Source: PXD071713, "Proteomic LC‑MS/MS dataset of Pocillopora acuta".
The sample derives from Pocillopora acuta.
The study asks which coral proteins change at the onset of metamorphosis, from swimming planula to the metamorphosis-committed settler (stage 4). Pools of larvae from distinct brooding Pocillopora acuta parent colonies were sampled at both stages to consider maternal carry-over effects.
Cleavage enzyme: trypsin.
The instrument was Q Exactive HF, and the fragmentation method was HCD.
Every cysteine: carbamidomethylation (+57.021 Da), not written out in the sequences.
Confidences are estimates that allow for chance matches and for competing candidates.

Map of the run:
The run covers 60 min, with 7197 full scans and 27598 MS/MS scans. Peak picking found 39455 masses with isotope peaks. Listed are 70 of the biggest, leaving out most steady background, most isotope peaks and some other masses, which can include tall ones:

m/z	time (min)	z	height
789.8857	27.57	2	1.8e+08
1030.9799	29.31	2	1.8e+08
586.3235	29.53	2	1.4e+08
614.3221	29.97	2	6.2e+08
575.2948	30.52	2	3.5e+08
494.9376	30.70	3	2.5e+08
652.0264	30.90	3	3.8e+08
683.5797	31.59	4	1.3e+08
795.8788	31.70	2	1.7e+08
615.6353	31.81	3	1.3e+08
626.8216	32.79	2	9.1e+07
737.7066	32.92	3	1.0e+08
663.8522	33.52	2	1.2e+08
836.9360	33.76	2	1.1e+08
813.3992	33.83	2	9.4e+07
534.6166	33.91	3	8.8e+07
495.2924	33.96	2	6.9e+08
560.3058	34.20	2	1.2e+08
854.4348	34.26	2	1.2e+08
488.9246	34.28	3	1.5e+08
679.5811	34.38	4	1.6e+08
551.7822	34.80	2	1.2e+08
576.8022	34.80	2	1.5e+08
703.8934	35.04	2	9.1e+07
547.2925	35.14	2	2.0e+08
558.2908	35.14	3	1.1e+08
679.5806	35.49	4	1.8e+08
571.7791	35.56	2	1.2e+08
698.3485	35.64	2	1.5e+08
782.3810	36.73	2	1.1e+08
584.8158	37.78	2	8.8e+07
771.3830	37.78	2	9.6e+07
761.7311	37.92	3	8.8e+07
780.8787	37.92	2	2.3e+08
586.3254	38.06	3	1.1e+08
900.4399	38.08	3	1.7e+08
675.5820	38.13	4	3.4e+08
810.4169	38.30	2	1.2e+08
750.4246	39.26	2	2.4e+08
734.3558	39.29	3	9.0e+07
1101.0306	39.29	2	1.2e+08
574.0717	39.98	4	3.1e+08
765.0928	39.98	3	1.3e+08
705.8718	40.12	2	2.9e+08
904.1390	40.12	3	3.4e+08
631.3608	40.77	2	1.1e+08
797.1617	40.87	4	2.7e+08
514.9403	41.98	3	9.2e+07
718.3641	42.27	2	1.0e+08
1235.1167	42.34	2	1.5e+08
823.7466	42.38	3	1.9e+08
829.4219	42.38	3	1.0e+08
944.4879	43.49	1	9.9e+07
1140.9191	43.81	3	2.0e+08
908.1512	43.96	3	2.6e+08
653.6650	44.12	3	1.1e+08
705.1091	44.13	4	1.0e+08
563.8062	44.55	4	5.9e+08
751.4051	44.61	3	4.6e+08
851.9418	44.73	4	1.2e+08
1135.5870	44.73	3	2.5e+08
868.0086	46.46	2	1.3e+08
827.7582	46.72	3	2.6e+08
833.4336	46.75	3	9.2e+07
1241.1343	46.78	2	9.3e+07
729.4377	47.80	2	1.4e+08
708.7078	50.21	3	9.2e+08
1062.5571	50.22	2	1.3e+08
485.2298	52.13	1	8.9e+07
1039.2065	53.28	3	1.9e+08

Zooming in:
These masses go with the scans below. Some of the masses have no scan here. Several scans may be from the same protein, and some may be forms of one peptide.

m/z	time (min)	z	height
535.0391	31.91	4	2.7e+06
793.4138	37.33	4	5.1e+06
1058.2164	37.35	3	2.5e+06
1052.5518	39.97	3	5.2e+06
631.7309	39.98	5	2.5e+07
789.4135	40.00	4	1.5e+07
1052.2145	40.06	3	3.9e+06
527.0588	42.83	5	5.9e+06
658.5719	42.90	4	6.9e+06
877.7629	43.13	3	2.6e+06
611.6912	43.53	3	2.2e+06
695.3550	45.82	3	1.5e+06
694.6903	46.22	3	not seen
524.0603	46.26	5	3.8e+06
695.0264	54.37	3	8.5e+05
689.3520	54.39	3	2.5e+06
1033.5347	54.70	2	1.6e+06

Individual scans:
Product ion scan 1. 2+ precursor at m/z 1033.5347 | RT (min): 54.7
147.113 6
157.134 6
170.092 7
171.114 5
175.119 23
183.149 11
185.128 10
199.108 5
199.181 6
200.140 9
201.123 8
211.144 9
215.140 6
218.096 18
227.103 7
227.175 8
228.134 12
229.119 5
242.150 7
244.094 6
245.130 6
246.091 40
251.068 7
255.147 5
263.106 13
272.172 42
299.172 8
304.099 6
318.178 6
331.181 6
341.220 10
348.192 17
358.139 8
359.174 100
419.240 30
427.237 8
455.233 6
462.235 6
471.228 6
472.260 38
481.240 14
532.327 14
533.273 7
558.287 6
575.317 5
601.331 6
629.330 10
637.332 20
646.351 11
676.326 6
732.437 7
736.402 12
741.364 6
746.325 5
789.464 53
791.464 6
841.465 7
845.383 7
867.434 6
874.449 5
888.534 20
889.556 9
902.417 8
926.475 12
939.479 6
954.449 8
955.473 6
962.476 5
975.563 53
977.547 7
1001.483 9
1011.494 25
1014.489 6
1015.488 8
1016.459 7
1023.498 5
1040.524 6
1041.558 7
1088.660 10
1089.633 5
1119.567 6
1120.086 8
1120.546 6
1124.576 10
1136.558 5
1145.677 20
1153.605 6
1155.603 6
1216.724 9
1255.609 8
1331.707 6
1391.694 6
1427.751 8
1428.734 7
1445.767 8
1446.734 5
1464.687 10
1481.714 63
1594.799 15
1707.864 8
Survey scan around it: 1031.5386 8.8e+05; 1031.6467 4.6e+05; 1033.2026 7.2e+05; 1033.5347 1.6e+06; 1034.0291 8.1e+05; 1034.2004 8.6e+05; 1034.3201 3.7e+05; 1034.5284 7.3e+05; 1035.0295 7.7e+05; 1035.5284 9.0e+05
Call: NMIILPEMIGSMVGVYNGK (90%)
Source protein: 40S ribosomal protein S15 (pdam_00010387, A0A3M6UR16, Pocillopora damicornis)
Fragment assignments:
ion	m/z
y1	147.113
a2	218.096
b2	246.091
y3	318.178
a3	331.181
b3	359.174
b4-NH3	455.233
internal LPEM	471.228
b4	472.260
y4	481.240
y6	637.332
y7	736.402
y14 2+	741.364
y8	867.434
y10	1011.494
y11	1124.576
y12	1255.609
y14-NH3	1464.687
y14	1481.714
y15	1594.799
y16	1707.864

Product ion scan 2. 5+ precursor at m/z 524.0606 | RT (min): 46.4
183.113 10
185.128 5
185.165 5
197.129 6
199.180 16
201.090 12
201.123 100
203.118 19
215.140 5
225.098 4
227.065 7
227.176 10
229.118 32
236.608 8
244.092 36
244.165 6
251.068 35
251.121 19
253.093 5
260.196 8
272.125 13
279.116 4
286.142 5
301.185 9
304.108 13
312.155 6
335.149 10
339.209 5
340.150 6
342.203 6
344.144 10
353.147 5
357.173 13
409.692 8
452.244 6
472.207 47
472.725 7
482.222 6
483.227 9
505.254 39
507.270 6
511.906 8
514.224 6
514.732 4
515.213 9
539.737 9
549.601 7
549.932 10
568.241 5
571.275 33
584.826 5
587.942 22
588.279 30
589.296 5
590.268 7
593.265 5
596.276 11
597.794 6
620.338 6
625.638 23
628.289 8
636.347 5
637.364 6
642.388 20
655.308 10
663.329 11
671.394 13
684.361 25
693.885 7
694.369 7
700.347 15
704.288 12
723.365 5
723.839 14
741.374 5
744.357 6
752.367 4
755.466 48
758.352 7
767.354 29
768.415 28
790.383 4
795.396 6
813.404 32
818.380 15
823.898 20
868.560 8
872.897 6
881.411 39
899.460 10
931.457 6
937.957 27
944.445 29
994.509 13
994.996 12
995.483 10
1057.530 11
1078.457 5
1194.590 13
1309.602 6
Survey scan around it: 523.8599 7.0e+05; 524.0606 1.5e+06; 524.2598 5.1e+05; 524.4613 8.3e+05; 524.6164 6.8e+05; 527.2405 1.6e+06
Call: GVDLDQLLDLSHDHLMELVHCR at M+1 (99%)
Source protein: 40S ribosomal protein S15 (pdam_00010387, A0A3M6UR16, Pocillopora damicornis)
Fragment assignments:
ion	m/z
y3 2+	236.608
b3	272.125
y4 2+	286.142
y2	335.149
internal LLD	342.203
internal DLD	344.144
y3	472.207
y7 2+	472.725
b5-H2O	482.222
y12 3+	511.906
y13 3+	549.601
y13 3+ M+1	549.932
y4	571.275
y14 3+	587.942
y14 3+ M+1	588.279
y9 2+	597.794
y15 3+	625.638
b6	628.289
y10 2+	655.308
y16 3+	663.329
y5	684.361
b7-H2O	723.365
y11 2+	723.839
b7	741.374
y18 3+	744.357
y12-H2O 2+	758.352
y12 2+	767.354
y6-H2O	795.396
y6	813.404
y13 2+	823.898
y14-NH3 2+	872.897
y14 2+	881.411
y15 2+	937.957
y7	944.445
y8	1057.530
y9	1194.590
y10	1309.602

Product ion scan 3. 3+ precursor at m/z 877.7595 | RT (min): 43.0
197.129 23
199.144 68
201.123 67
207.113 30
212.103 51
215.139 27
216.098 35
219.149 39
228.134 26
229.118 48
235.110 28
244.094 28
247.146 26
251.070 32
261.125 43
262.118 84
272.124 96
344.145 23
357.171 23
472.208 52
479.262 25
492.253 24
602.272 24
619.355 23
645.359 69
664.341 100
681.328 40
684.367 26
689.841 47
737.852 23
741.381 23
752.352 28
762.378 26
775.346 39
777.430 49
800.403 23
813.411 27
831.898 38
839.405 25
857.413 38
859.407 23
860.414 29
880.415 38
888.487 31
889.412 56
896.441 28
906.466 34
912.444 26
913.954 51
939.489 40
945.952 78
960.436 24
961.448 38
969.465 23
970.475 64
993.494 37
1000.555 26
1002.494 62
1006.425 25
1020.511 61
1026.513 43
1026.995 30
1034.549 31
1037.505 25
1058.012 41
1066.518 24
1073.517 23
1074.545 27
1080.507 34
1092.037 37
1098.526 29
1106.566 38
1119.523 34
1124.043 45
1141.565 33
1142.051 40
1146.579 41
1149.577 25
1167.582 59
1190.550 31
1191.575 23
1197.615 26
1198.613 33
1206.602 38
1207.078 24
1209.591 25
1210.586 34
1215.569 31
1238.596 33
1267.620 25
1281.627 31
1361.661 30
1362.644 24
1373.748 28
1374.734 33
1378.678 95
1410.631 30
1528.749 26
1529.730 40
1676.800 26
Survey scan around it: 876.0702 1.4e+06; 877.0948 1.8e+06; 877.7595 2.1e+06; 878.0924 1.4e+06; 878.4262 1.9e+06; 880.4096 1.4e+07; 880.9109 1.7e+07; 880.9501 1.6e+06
Call: GVDLDQLLDLSHDHLM[+15.9949]ELVHCR (99%)
Source protein: 40S ribosomal protein S15 (pdam_00010387, A0A3M6UR16, Pocillopora damicornis)
Fragment assignments:
ion	m/z
b3	272.124
internal DLD	344.145
y3	472.208
internal ELVH	479.262
y5	684.367
b7	741.381
y12 2+	775.346
y6	813.411
y13 2+	831.898
y14-CH4SO 2+	857.413
y14-H2O 2+	880.415
y14 2+	889.412
y7-CH4SO	896.441
y15-CH4SO 2+	913.954
y15 2+	945.952
y7	960.436
y16-H2O 2+	993.494
y16 2+	1002.494
y17-NH3 2+	1058.012
y17 2+	1066.518
y8	1073.517
y18-CH4SO 2+	1092.037
y18 2+	1124.043
y9-CH4SO	1146.579
y9	1210.586

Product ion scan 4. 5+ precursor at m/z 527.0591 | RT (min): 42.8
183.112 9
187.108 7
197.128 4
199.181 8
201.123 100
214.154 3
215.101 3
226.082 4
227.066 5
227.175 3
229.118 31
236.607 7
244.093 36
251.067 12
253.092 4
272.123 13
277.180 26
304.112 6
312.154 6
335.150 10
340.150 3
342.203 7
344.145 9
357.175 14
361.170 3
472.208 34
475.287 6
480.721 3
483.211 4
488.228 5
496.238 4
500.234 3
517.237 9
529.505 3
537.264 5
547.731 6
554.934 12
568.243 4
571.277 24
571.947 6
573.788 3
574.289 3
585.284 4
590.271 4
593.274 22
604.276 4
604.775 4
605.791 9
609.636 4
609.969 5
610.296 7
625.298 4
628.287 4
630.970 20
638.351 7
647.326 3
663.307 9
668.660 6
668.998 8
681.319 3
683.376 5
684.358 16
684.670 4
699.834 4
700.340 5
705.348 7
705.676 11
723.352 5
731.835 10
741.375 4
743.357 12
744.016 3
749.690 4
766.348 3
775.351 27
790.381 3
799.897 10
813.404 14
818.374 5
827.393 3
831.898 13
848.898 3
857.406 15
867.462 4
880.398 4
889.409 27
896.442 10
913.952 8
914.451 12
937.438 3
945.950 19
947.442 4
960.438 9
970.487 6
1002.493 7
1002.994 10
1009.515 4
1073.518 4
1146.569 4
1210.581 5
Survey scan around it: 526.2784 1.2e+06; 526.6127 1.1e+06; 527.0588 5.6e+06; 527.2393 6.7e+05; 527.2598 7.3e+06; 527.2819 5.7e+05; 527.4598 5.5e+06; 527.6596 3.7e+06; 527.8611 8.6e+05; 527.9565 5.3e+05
The same neutral mass as scan 3, at another charge and at about the same time. The peaks in common include that scan's y7, y8, y9, y12 2+, y13 2+, y14 2+, y15 2+ and y16 2+.
Call: GVDLDQLLDLSHDHLM[+15.9949]ELVHCR (99%)
Source protein: 40S ribosomal protein S15 (pdam_00010387, A0A3M6UR16, Pocillopora damicornis)
Fragment assignments:
ion	m/z
y3 2+	236.607
b3	272.123
y2	335.150
internal LLD	342.203
internal DLD	344.145
internal LDQ	357.175
y3	472.208
y7 2+	480.721
y11 3+	488.228
b5	500.234
y12 3+	517.237
y8 2+	537.264
y13 3+	554.934
y4	571.277
y14 3+	593.274
y9 2+	605.791
b6	628.287
y15 3+	630.970
y10 2+	663.307
y16 3+	668.660
y16 3+ M+1	668.998
y5	684.358
y11-CH4SO 2+	699.834
y11-CH4SO 2+ M+1	700.340
y11 2+	731.835
b7	741.375
y12-CH4SO 2+	743.357
y18 3+	749.690
y12-H2O 2+	766.348
y12 2+	775.351
y13-CH4SO 2+	799.897
y6	813.404
y13 2+	831.898
y14-CH4SO 2+	857.406
y14-H2O 2+	880.398
y14 2+	889.409
y7-CH4SO	896.442
y15-CH4SO 2+	913.952
y15-CH4SO 2+ M+1	914.451
y15-NH3 2+	937.438
y15 2+	945.950
y7	960.438
y16-CH4SO 2+	970.487
y16 2+	1002.493
y16 2+ M+1	1002.994
y8	1073.518
y9	1210.581

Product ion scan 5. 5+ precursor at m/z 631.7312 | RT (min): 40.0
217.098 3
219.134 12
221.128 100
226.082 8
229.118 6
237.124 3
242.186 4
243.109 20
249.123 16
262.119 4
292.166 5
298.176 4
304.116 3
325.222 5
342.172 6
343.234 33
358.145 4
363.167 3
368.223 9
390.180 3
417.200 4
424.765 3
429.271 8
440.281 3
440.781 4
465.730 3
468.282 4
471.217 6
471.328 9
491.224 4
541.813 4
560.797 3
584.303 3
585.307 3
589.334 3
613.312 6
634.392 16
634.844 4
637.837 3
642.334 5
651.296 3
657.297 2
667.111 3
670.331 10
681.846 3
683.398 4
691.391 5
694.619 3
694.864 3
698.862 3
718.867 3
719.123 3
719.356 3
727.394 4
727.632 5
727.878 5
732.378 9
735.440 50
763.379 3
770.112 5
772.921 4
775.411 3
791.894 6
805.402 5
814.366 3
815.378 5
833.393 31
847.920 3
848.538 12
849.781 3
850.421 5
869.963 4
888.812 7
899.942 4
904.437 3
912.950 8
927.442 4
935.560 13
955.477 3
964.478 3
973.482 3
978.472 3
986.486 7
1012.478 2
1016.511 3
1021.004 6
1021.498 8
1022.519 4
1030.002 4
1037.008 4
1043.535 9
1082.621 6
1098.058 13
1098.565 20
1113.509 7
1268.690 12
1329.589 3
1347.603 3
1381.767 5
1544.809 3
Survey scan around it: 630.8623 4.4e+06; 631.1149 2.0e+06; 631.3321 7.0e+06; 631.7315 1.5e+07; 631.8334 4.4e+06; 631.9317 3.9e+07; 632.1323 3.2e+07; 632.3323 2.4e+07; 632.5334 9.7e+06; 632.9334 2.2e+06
Call: TFNQVEIKPEMVGHYLGEFSITYKPVK (99%)
Source protein: 40S ribosomal protein S15 (pdam_00010387, A0A3M6UR16, Pocillopora damicornis)
Fragment assignments:
ion	m/z
a2	221.128
internal VE	229.118
internal IK	242.186
internal NQ	243.109
b2	249.123
internal FN	262.119
internal YK	292.166
y3-H2O	325.222
y3	343.234
internal PEM	358.145
b3	363.167
y6 2+	368.223
y7 2+	424.765
y8 2+	468.282
internal NQVE	471.217
y4	471.328
b4	491.224
y9 2+	541.813
y5	634.392
y11 2+	634.844
internal PEMVGH	651.296
y12 2+	691.391
y19 3+	732.378
y6	735.440
y13 2+	772.921
y15 2+	869.963
y23 3+	888.812
y8	935.560
b18 2+	1037.008
y9	1082.621
y19 2+	1098.058
y19 2+ M+1	1098.565
y11	1268.690
y12	1381.767

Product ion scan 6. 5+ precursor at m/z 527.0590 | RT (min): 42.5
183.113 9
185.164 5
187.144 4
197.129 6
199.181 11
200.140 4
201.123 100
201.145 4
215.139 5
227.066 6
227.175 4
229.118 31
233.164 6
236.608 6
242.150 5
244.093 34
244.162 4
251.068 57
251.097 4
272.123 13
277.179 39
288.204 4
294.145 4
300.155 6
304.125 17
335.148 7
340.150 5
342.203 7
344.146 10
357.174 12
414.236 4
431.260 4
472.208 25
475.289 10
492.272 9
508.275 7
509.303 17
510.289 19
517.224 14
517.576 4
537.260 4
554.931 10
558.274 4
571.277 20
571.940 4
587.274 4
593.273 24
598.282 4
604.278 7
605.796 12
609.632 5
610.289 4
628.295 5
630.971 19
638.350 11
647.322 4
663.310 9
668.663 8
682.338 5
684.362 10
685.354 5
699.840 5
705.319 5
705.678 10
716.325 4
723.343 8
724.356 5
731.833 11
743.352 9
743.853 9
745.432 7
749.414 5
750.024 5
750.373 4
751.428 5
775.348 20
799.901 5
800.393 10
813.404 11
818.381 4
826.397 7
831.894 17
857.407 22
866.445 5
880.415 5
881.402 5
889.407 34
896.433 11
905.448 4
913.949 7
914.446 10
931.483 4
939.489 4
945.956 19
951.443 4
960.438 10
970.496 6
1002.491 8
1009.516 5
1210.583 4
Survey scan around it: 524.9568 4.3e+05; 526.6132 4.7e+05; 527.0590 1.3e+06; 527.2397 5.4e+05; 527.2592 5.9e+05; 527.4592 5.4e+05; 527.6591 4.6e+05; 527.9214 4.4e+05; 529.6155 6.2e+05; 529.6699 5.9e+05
Same precursor as scan 4 and at about the same time. The peaks in common include that scan's y13 2+, y13 3+, y14 2+, y14 3+, y15 2+, y15 3+, y16 2+ and y16 3+.
Call: GVDLDQLLDLSHDHLM[+15.9949]ELVHCR (99%)
Source protein: 40S ribosomal protein S15 (pdam_00010387, A0A3M6UR16, Pocillopora damicornis)
Fragment assignments:
ion	m/z
y3 2+	236.608
b3	272.123
y2	335.148
internal LLD	342.203
internal DLD	344.146
internal LDQ	357.174
y3	472.208
y8 2+	537.260
y13 3+	554.931
y4	571.277
y14 3+	593.273
y9 2+	605.796
b6-H2O	610.289
b6	628.295
y15 3+	630.971
y10 2+	663.310
y16 3+	668.663
y5	684.362
y11-CH4SO 2+	699.840
b7-NH3	724.356
y11 2+	731.833
y12-CH4SO 2+	743.352
y12-CH4SO 2+ M+1	743.853
y12 2+	775.348
y13-CH4SO 2+	799.901
y6	813.404
y13 2+	831.894
y14-CH4SO 2+	857.407
y14-H2O 2+	880.415
y14 2+	889.407
y7-CH4SO	896.433
y15-CH4SO 2+	913.949
y15-CH4SO 2+ M+1	914.446
y15 2+	945.956
y7	960.438
y16-CH4SO 2+	970.496
y16 2+	1002.491
y9	1210.583

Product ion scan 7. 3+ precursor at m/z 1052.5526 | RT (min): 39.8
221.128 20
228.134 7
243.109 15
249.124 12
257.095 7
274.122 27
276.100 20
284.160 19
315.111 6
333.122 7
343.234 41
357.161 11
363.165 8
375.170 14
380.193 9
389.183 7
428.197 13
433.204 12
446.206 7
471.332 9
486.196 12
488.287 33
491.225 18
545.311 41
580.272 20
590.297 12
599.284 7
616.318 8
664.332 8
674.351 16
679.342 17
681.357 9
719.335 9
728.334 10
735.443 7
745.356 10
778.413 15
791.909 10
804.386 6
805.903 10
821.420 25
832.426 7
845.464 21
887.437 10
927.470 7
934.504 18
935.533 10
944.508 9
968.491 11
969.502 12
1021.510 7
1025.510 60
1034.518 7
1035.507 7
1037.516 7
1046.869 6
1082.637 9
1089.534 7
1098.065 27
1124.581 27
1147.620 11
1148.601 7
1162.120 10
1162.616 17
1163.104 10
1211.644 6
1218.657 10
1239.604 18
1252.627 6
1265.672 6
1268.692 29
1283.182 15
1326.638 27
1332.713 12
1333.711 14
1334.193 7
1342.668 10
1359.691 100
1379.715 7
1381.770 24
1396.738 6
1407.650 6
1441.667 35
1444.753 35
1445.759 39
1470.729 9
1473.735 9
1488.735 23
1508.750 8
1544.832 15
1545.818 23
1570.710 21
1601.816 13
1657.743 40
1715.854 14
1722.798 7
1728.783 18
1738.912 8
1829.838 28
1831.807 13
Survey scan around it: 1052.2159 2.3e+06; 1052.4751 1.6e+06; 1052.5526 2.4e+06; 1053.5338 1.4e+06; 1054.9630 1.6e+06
Call: TFNQVEIKPEMVGHYLGEFSITYKPVK at M+1 (99%)
Source protein: 40S ribosomal protein S15 (pdam_00010387, A0A3M6UR16, Pocillopora damicornis)
Fragment assignments:
ion	m/z
a2	221.128
b2	249.124
y3	343.234
b3	363.165
y4	471.332
internal YKPV	488.287
b4	491.225
b5	590.297
b6	719.335
y6	735.443
b14 2+	805.903
b7	832.426
b15 2+	887.437
y9	1082.637
y19-NH3 2+	1089.534
y19 2+	1098.065
y20 2+	1162.120
y20 2+ M+1	1162.616
y21 2+	1218.657
b22-NH3 2+	1252.627
y11	1268.692
y22 2+	1283.182
y23 2+	1332.713
b23 2+	1342.668
y12	1381.770
y24 2+	1396.738
y25-H2O 2+	1444.753
b13	1473.735
y13	1544.832
y15	1738.912

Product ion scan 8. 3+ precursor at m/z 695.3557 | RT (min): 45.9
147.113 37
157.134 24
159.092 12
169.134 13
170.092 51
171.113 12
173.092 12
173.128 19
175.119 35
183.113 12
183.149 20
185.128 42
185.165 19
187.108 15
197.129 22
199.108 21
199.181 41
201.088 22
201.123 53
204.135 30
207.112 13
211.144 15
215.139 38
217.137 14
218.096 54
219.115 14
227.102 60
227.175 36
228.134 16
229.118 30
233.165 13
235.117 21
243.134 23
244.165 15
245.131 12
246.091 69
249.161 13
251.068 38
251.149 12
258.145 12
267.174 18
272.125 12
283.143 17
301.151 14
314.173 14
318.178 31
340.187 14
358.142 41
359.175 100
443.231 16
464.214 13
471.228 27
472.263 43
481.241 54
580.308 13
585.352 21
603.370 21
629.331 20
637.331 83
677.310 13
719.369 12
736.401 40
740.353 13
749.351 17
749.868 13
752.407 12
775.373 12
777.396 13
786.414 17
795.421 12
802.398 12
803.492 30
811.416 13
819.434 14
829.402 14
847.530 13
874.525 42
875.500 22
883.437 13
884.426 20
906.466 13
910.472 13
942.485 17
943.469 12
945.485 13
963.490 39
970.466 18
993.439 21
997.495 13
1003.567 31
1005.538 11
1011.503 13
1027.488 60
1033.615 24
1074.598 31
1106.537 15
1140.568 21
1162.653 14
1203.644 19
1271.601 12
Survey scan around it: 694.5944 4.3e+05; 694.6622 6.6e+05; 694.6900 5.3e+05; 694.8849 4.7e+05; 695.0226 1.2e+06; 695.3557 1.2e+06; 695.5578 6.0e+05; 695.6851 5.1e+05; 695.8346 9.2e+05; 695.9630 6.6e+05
Call: NMIILPEMIGSM[+15.9949]VGVYNGK at M+2 (99%)
Source protein: 40S ribosomal protein S15 (pdam_00010387, A0A3M6UR16, Pocillopora damicornis)
Fragment assignments:
ion	m/z
y1	147.113
y2-NH3	187.108
y2	204.135
a2	218.096
b2	246.091
internal IGS	258.145
y3-NH3	301.151
y3	318.178
internal LPE	340.187
internal PEM	358.142
b3	359.175
y4-NH3	464.214
internal LPEM	471.228
b4	472.263
y4	481.241
y5	580.308
y6	637.331
y7-NH3	719.369
y7	736.401
y14-H2O 2+	740.353
y14 2+	749.351
y8-CH4SO	819.434
y8	883.437
y9-CH4SO	906.466
y17-NH3 2+	910.472
b8	942.485
y10-CH4SO	963.490
y9	970.466
y10	1027.488
y11	1140.568
y12	1271.601

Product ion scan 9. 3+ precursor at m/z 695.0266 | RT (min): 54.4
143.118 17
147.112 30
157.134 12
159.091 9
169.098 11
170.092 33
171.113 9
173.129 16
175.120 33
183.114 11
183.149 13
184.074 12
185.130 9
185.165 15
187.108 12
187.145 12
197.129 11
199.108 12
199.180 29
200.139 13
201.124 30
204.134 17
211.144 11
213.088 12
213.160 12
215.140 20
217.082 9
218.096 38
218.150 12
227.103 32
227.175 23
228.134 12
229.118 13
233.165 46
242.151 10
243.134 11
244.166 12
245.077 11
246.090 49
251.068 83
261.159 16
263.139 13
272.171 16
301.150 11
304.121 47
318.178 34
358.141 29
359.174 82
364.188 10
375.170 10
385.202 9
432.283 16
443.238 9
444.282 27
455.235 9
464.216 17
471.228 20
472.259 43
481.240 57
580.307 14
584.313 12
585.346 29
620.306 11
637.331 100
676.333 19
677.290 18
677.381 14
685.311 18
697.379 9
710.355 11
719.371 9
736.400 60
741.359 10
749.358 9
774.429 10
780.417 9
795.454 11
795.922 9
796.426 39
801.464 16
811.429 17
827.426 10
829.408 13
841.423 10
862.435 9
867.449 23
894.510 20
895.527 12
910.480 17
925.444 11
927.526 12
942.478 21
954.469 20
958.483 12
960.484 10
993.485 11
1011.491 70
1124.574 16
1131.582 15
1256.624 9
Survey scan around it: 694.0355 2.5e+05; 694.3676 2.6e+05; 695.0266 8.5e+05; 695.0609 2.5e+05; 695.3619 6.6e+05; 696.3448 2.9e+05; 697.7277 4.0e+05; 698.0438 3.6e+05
Call: NMIILPEM[+15.9949]IGSMVGVYNGK at M+1 (80%); NMIILP[+15.9949]EMIGSMVGVYNGK at M+1 (10%)
The peaks do not settle the modification site.
Source protein: 40S ribosomal protein S15 (pdam_00010387, A0A3M6UR16, Pocillopora damicornis)
Fragment assignments for the leading candidate:
ion	m/z
internal IG-CO	143.118
y1	147.112
internal IG	171.113
internal LP-CO	183.149
y2-NH3	187.108
internal PE-CO	199.108
internal II-CO	199.180
y2	204.134
internal LP	211.144
a2	218.096
internal PE	227.103
internal II	227.175
b2	246.090
internal VY	263.139
y3-NH3	301.150
y3	318.178
b3	359.174
internal GSMV	375.170
b4-NH3	455.235
y4-NH3	464.216
b4	472.259
y4	481.240
y5	580.307
b5	585.346
y6-NH3	620.306
y6	637.331
y7-NH3	719.371
y7	736.400
y14 2+	749.358
b7	811.429
y16 2+	862.435
y8	867.449
y17-NH3 2+	910.480
y9	954.469
b8	958.483
y10-H2O	993.485
y10	1011.491
y11	1124.574

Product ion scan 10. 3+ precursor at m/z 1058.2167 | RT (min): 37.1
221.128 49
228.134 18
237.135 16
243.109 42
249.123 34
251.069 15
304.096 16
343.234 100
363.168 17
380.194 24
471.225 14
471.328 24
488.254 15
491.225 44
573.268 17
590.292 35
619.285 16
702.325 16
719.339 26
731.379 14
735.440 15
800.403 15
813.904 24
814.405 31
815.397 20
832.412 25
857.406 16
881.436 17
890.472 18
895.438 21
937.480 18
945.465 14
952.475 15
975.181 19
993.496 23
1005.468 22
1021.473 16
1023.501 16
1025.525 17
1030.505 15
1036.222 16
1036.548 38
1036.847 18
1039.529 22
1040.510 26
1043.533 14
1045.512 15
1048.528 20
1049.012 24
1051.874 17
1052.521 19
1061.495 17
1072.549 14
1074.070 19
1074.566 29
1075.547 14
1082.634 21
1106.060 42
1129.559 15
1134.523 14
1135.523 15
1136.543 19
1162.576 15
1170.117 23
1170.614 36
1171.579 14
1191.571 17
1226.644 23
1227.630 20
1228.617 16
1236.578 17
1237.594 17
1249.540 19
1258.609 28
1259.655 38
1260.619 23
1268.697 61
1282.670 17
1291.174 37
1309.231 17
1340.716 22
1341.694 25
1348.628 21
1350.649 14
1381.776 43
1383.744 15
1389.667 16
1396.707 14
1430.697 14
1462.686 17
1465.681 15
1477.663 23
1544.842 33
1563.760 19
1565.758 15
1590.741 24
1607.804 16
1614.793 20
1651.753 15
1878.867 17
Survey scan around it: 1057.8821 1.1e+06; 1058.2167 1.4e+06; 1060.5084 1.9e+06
Call: TFNQVEIKPEM[+15.9949]VGHYLGEFSITYKPVK at M+2 (95%)
Source protein: 40S ribosomal protein S15 (pdam_00010387, A0A3M6UR16, Pocillopora damicornis)
Fragment assignments:
ion	m/z
a2	221.128
internal QV	228.134
internal NQ	243.109
b2	249.123
y3	343.234
b3	363.168
y4	471.328
b4	491.225
b5-NH3	573.268
b5	590.292
b6	719.339
y6	735.440
b14 2+	813.904
b7-H2O	814.405
b7-NH3	815.397
b7	832.412
b15 2+	895.438
y18-H2O 2+	1048.528
y18-NH3 2+	1049.012
precursor-NH3 3+	1051.874
y19-CH4SO 2+	1074.070
y19-CH4SO 2+ M+1	1074.566
y9	1082.634
y19 2+	1106.060
y20 2+	1170.117
y20 2+ M+1	1170.614
y21 2+	1226.644
b22-NH3 2+	1260.619
y11	1268.697
y22-NH3 2+	1282.670
y22 2+	1291.174
y23 2+	1340.716
b23 2+	1350.649
y12	1381.776
y13	1544.842

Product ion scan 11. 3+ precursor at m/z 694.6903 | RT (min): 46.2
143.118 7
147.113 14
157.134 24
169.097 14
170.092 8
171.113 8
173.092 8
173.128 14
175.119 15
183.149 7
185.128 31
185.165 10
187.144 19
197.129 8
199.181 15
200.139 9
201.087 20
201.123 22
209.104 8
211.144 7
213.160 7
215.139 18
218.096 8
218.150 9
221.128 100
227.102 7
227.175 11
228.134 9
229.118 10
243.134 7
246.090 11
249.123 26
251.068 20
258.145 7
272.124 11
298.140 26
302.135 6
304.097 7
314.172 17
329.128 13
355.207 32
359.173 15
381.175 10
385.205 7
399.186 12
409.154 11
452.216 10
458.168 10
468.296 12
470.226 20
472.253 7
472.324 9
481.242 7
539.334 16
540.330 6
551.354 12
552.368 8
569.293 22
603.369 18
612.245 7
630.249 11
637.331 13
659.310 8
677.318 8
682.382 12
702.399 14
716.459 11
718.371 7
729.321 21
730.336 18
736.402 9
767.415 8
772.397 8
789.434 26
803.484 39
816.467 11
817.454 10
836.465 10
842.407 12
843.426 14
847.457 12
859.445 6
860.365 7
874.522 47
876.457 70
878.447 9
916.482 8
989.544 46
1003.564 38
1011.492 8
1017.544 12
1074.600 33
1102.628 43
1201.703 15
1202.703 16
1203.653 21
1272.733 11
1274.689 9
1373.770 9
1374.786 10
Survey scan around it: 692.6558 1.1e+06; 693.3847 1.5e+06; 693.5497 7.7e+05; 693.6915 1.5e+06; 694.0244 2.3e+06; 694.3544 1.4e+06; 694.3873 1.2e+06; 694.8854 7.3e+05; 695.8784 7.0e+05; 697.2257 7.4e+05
Against scan 1, the neutral mass is about 15.99 Da heavier. The peaks in common include scan 1's b2, b3, b4, y1, y4, y6, y7 and y10.
Call: NMIILPEM[+15.9949]IGSMVGVYNGK (85%); NMIILPEMIGSM[+15.9949]VGVYNGK (5%)
The peaks do not settle the modification site.
Source protein: 40S ribosomal protein S15 (pdam_00010387, A0A3M6UR16, Pocillopora damicornis)
Fragment assignments for the leading candidate:
ion	m/z
y1	147.113
a2	218.096
b2	246.090
b3	359.173
b4	472.253
y4	481.242
y6	637.331
y7	736.402
y10	1011.492
Another precursor seems to contribute: TFCPAETAVLLSSYALHAK, charge 3, m/z 693.69; its peaks: y2 218.150, b2 249.123, y3 355.207, b3 409.154, y4 468.296, y5 539.334, y8 876.457, y9 989.544, y10 1102.628, y12 1272.733, y13 1373.770

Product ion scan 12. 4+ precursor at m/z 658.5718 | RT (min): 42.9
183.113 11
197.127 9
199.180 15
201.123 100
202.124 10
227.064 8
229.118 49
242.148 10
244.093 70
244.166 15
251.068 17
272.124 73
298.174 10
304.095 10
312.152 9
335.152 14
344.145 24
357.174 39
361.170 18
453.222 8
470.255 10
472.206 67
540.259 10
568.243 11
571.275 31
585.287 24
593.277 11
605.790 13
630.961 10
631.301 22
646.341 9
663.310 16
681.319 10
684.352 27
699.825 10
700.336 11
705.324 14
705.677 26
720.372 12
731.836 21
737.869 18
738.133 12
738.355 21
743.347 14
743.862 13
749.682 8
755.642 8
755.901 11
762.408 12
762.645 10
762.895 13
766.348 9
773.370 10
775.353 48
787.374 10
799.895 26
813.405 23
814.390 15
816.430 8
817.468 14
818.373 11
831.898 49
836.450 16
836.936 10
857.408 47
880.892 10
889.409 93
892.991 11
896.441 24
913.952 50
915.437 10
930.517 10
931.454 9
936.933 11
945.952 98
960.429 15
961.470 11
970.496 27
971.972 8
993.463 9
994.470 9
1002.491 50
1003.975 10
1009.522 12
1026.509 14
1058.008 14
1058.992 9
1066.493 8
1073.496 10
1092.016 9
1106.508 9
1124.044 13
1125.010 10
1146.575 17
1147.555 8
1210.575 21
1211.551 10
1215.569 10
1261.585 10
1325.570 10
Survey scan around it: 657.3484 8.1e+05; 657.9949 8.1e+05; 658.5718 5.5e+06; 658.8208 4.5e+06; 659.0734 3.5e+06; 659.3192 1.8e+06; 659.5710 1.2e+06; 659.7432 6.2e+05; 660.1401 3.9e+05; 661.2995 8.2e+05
Same neutral mass as scan 6, in a different charge state and at about the same time. Recurring here: that scan's y11 2+, y12 2+, y13 2+, y14 2+, y14 3+, y15 2+, y15 3+ and y16 2+.
Call: GVDLDQLLDLSHDHLM[+15.9949]ELVHCR (99%)
Source protein: 40S ribosomal protein S15 (pdam_00010387, A0A3M6UR16, Pocillopora damicornis)
Fragment assignments:
ion	m/z
b3	272.124
y2	335.152
internal DLD	344.145
internal LDQ	357.174
y3	472.206
y4	571.275
y14 3+	593.277
y9 2+	605.790
y15 3+	630.961
y15 3+ M+1	631.301
y10 2+	663.310
y5	684.352
y11 2+	731.836
y18 3+	749.682
y12-H2O 2+	766.348
y12 2+	775.353
y19 3+	787.374
y13-CH4SO 2+	799.895
y6	813.405
y13 2+	831.898
b8-H2O	836.450
y14-CH4SO 2+	857.408
y14-NH3 2+	880.892
y14 2+	889.409
y7-CH4SO	896.441
y15-CH4SO 2+	913.952
y15-H2O 2+	936.933
y15 2+	945.952
y7	960.429
y16-CH4SO 2+	970.496
y16 2+	1002.491
y8-CH4SO	1009.522
y17-NH3 2+	1058.008
y18 2+	1124.044
y9-CH4SO	1146.575
y9	1210.575

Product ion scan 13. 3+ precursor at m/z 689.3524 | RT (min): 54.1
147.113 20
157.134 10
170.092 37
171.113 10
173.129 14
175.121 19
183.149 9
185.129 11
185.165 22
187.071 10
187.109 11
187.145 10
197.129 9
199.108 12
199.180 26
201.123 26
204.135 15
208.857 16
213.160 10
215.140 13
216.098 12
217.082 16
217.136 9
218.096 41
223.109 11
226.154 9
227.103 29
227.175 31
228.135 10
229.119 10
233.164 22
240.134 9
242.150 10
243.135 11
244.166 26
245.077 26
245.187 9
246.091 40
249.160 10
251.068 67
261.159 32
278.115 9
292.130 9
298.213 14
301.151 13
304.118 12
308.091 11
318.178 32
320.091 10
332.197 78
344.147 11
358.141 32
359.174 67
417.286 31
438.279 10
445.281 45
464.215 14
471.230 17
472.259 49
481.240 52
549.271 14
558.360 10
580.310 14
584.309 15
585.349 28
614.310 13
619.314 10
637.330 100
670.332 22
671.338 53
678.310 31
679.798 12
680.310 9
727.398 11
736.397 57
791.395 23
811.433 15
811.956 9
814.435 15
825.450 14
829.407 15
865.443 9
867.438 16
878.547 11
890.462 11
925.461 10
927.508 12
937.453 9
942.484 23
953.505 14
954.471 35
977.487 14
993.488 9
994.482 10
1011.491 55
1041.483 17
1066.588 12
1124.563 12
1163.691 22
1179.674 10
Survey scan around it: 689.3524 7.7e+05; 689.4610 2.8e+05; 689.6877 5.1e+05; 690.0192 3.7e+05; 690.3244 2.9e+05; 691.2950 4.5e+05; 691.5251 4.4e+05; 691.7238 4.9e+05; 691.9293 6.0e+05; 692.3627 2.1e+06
Same neutral mass as scan 1, at another charge. Shared peaks include scan 1's y1, y3, y4, y6, y7, y8, y10 and y11.
Call: NMIILPEMIGSMVGVYNGK (99%)
Source protein: 40S ribosomal protein S15 (pdam_00010387, A0A3M6UR16, Pocillopora damicornis)
Fragment assignments:
ion	m/z
y1	147.113
y2-NH3	187.109
y2	204.135
a2	218.096
b2	246.091
y3-NH3	301.151
y3	318.178
internal PEM	358.141
b3	359.174
y4-NH3	464.215
internal LPEM	471.230
b4	472.259
y4	481.240
y5	580.310
b5	585.349
y12-H2O 2+	619.314
y6	637.330
y7	736.397
b7	811.433
y8	867.438
b8-NH3	925.461
y9-NH3	937.453
b8	942.484
y9	954.471
y10-H2O	993.488
y10-H2O M+1	994.482
y10	1011.491
y11	1124.563

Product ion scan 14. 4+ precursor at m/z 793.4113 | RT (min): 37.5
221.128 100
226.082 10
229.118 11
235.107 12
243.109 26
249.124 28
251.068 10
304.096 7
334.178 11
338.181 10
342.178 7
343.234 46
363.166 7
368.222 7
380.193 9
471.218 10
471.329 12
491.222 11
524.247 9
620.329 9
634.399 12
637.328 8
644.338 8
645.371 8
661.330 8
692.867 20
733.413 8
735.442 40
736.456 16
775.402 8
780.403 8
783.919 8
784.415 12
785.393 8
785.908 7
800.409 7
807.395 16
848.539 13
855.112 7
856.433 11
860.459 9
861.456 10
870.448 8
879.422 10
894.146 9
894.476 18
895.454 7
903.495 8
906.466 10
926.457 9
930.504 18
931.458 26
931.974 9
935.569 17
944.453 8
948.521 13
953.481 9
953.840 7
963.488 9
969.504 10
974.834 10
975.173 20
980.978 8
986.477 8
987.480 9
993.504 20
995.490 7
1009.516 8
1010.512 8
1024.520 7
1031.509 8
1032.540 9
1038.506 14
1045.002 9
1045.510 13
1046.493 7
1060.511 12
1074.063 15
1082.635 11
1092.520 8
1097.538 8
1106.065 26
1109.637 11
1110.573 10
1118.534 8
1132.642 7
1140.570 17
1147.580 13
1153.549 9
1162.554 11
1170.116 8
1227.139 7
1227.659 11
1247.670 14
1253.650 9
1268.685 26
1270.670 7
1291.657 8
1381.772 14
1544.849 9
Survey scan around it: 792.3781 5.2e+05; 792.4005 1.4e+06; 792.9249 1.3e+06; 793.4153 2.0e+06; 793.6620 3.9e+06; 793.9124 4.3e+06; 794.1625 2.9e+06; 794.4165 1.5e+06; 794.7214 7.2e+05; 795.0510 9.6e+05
Relative to scan 5, the neutral mass is about 16.00 Da heavier. Recurring here: scan 5's y4, y5, y6, y6 2+, y8, y9, y11 and y12. Shifted by that mass, divided by the ion's charge: that scan's b18 2+ to 1045.002, y19 2+ to 1106.065, y23 3+ to 894.146.
Call: TFNQVEIKPEM[+15.9949]VGHYLGEFSITYKPVK (99%)
Source protein: 40S ribosomal protein S15 (pdam_00010387, A0A3M6UR16, Pocillopora damicornis)
Fragment assignments:
ion	m/z
a2	221.128
b2	249.124
internal YLG	334.178
internal NQV	342.178
y3	343.234
b3	363.166
y6 2+	368.222
internal NQVE	471.218
y4	471.329
b4	491.222
y5	634.399
y6	735.442
y20 3+	780.403
y7	848.539
y15-NH3 2+	861.456
y23 3+	894.146
y23 3+ M+1	894.476
y8	935.569
y25 3+	974.834
y25 3+ M+1	975.173
b18 2+	1045.002
b18 2+ M+1	1045.510
y19-CH4SO 2+	1074.063
y9	1082.635
y19-NH3 2+	1097.538
y19 2+	1106.065
b19 2+	1118.534
b20-NH3 2+	1153.549
y20 2+	1170.116
y11	1268.685
y12	1381.772
y13	1544.849

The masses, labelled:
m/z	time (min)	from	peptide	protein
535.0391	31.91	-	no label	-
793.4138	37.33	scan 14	TFNQVEIKPEM[+15.9949]VGHYLGEFSITYKPVK	40S ribosomal protein S15 (A0A3M6UR16)
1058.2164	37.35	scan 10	TFNQVEIKPEM[+15.9949]VGHYLGEFSITYKPVK at M+2	40S ribosomal protein S15 (A0A3M6UR16)
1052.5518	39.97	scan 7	TFNQVEIKPEMVGHYLGEFSITYKPVK at M+1	40S ribosomal protein S15 (A0A3M6UR16)
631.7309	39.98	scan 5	TFNQVEIKPEMVGHYLGEFSITYKPVK	40S ribosomal protein S15 (A0A3M6UR16)
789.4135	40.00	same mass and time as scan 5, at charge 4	TFNQVEIKPEMVGHYLGEFSITYKPVK	40S ribosomal protein S15 (A0A3M6UR16)
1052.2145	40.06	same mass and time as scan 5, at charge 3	TFNQVEIKPEMVGHYLGEFSITYKPVK	40S ribosomal protein S15 (A0A3M6UR16)
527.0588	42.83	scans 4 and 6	GVDLDQLLDLSHDHLM[+15.9949]ELVHCR	40S ribosomal protein S15 (A0A3M6UR16)
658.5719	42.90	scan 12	GVDLDQLLDLSHDHLM[+15.9949]ELVHCR	40S ribosomal protein S15 (A0A3M6UR16)
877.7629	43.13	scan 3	GVDLDQLLDLSHDHLM[+15.9949]ELVHCR	40S ribosomal protein S15 (A0A3M6UR16)
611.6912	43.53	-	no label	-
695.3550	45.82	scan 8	NMIILPEMIGSM[+15.9949]VGVYNGK at M+2	40S ribosomal protein S15 (A0A3M6UR16)
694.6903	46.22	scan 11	NMIILPEM[+15.9949]IGSMVGVYNGK (site uncertain)	40S ribosomal protein S15 (A0A3M6UR16)
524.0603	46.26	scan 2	GVDLDQLLDLSHDHLMELVHCR at M+1	40S ribosomal protein S15 (A0A3M6UR16)
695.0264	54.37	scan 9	NMIILPEM[+15.9949]IGSMVGVYNGK at M+1 (site uncertain)	40S ribosomal protein S15 (A0A3M6UR16)
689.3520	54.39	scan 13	NMIILPEMIGSMVGVYNGK	40S ribosomal protein S15 (A0A3M6UR16)
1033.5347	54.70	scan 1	NMIILPEMIGSMVGVYNGK	40S ribosomal protein S15 (A0A3M6UR16)

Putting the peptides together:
- Scans 1, 2, 3, 4, 5, 6, 7, 8, 9, 10, 11, 12, 13 and 14: 3 peptides of 40S ribosomal protein S15 (pdam_00010387, A0A3M6UR16, Pocillopora damicornis). These scans cover residues 19-40 and 82-127 of its 145 residues.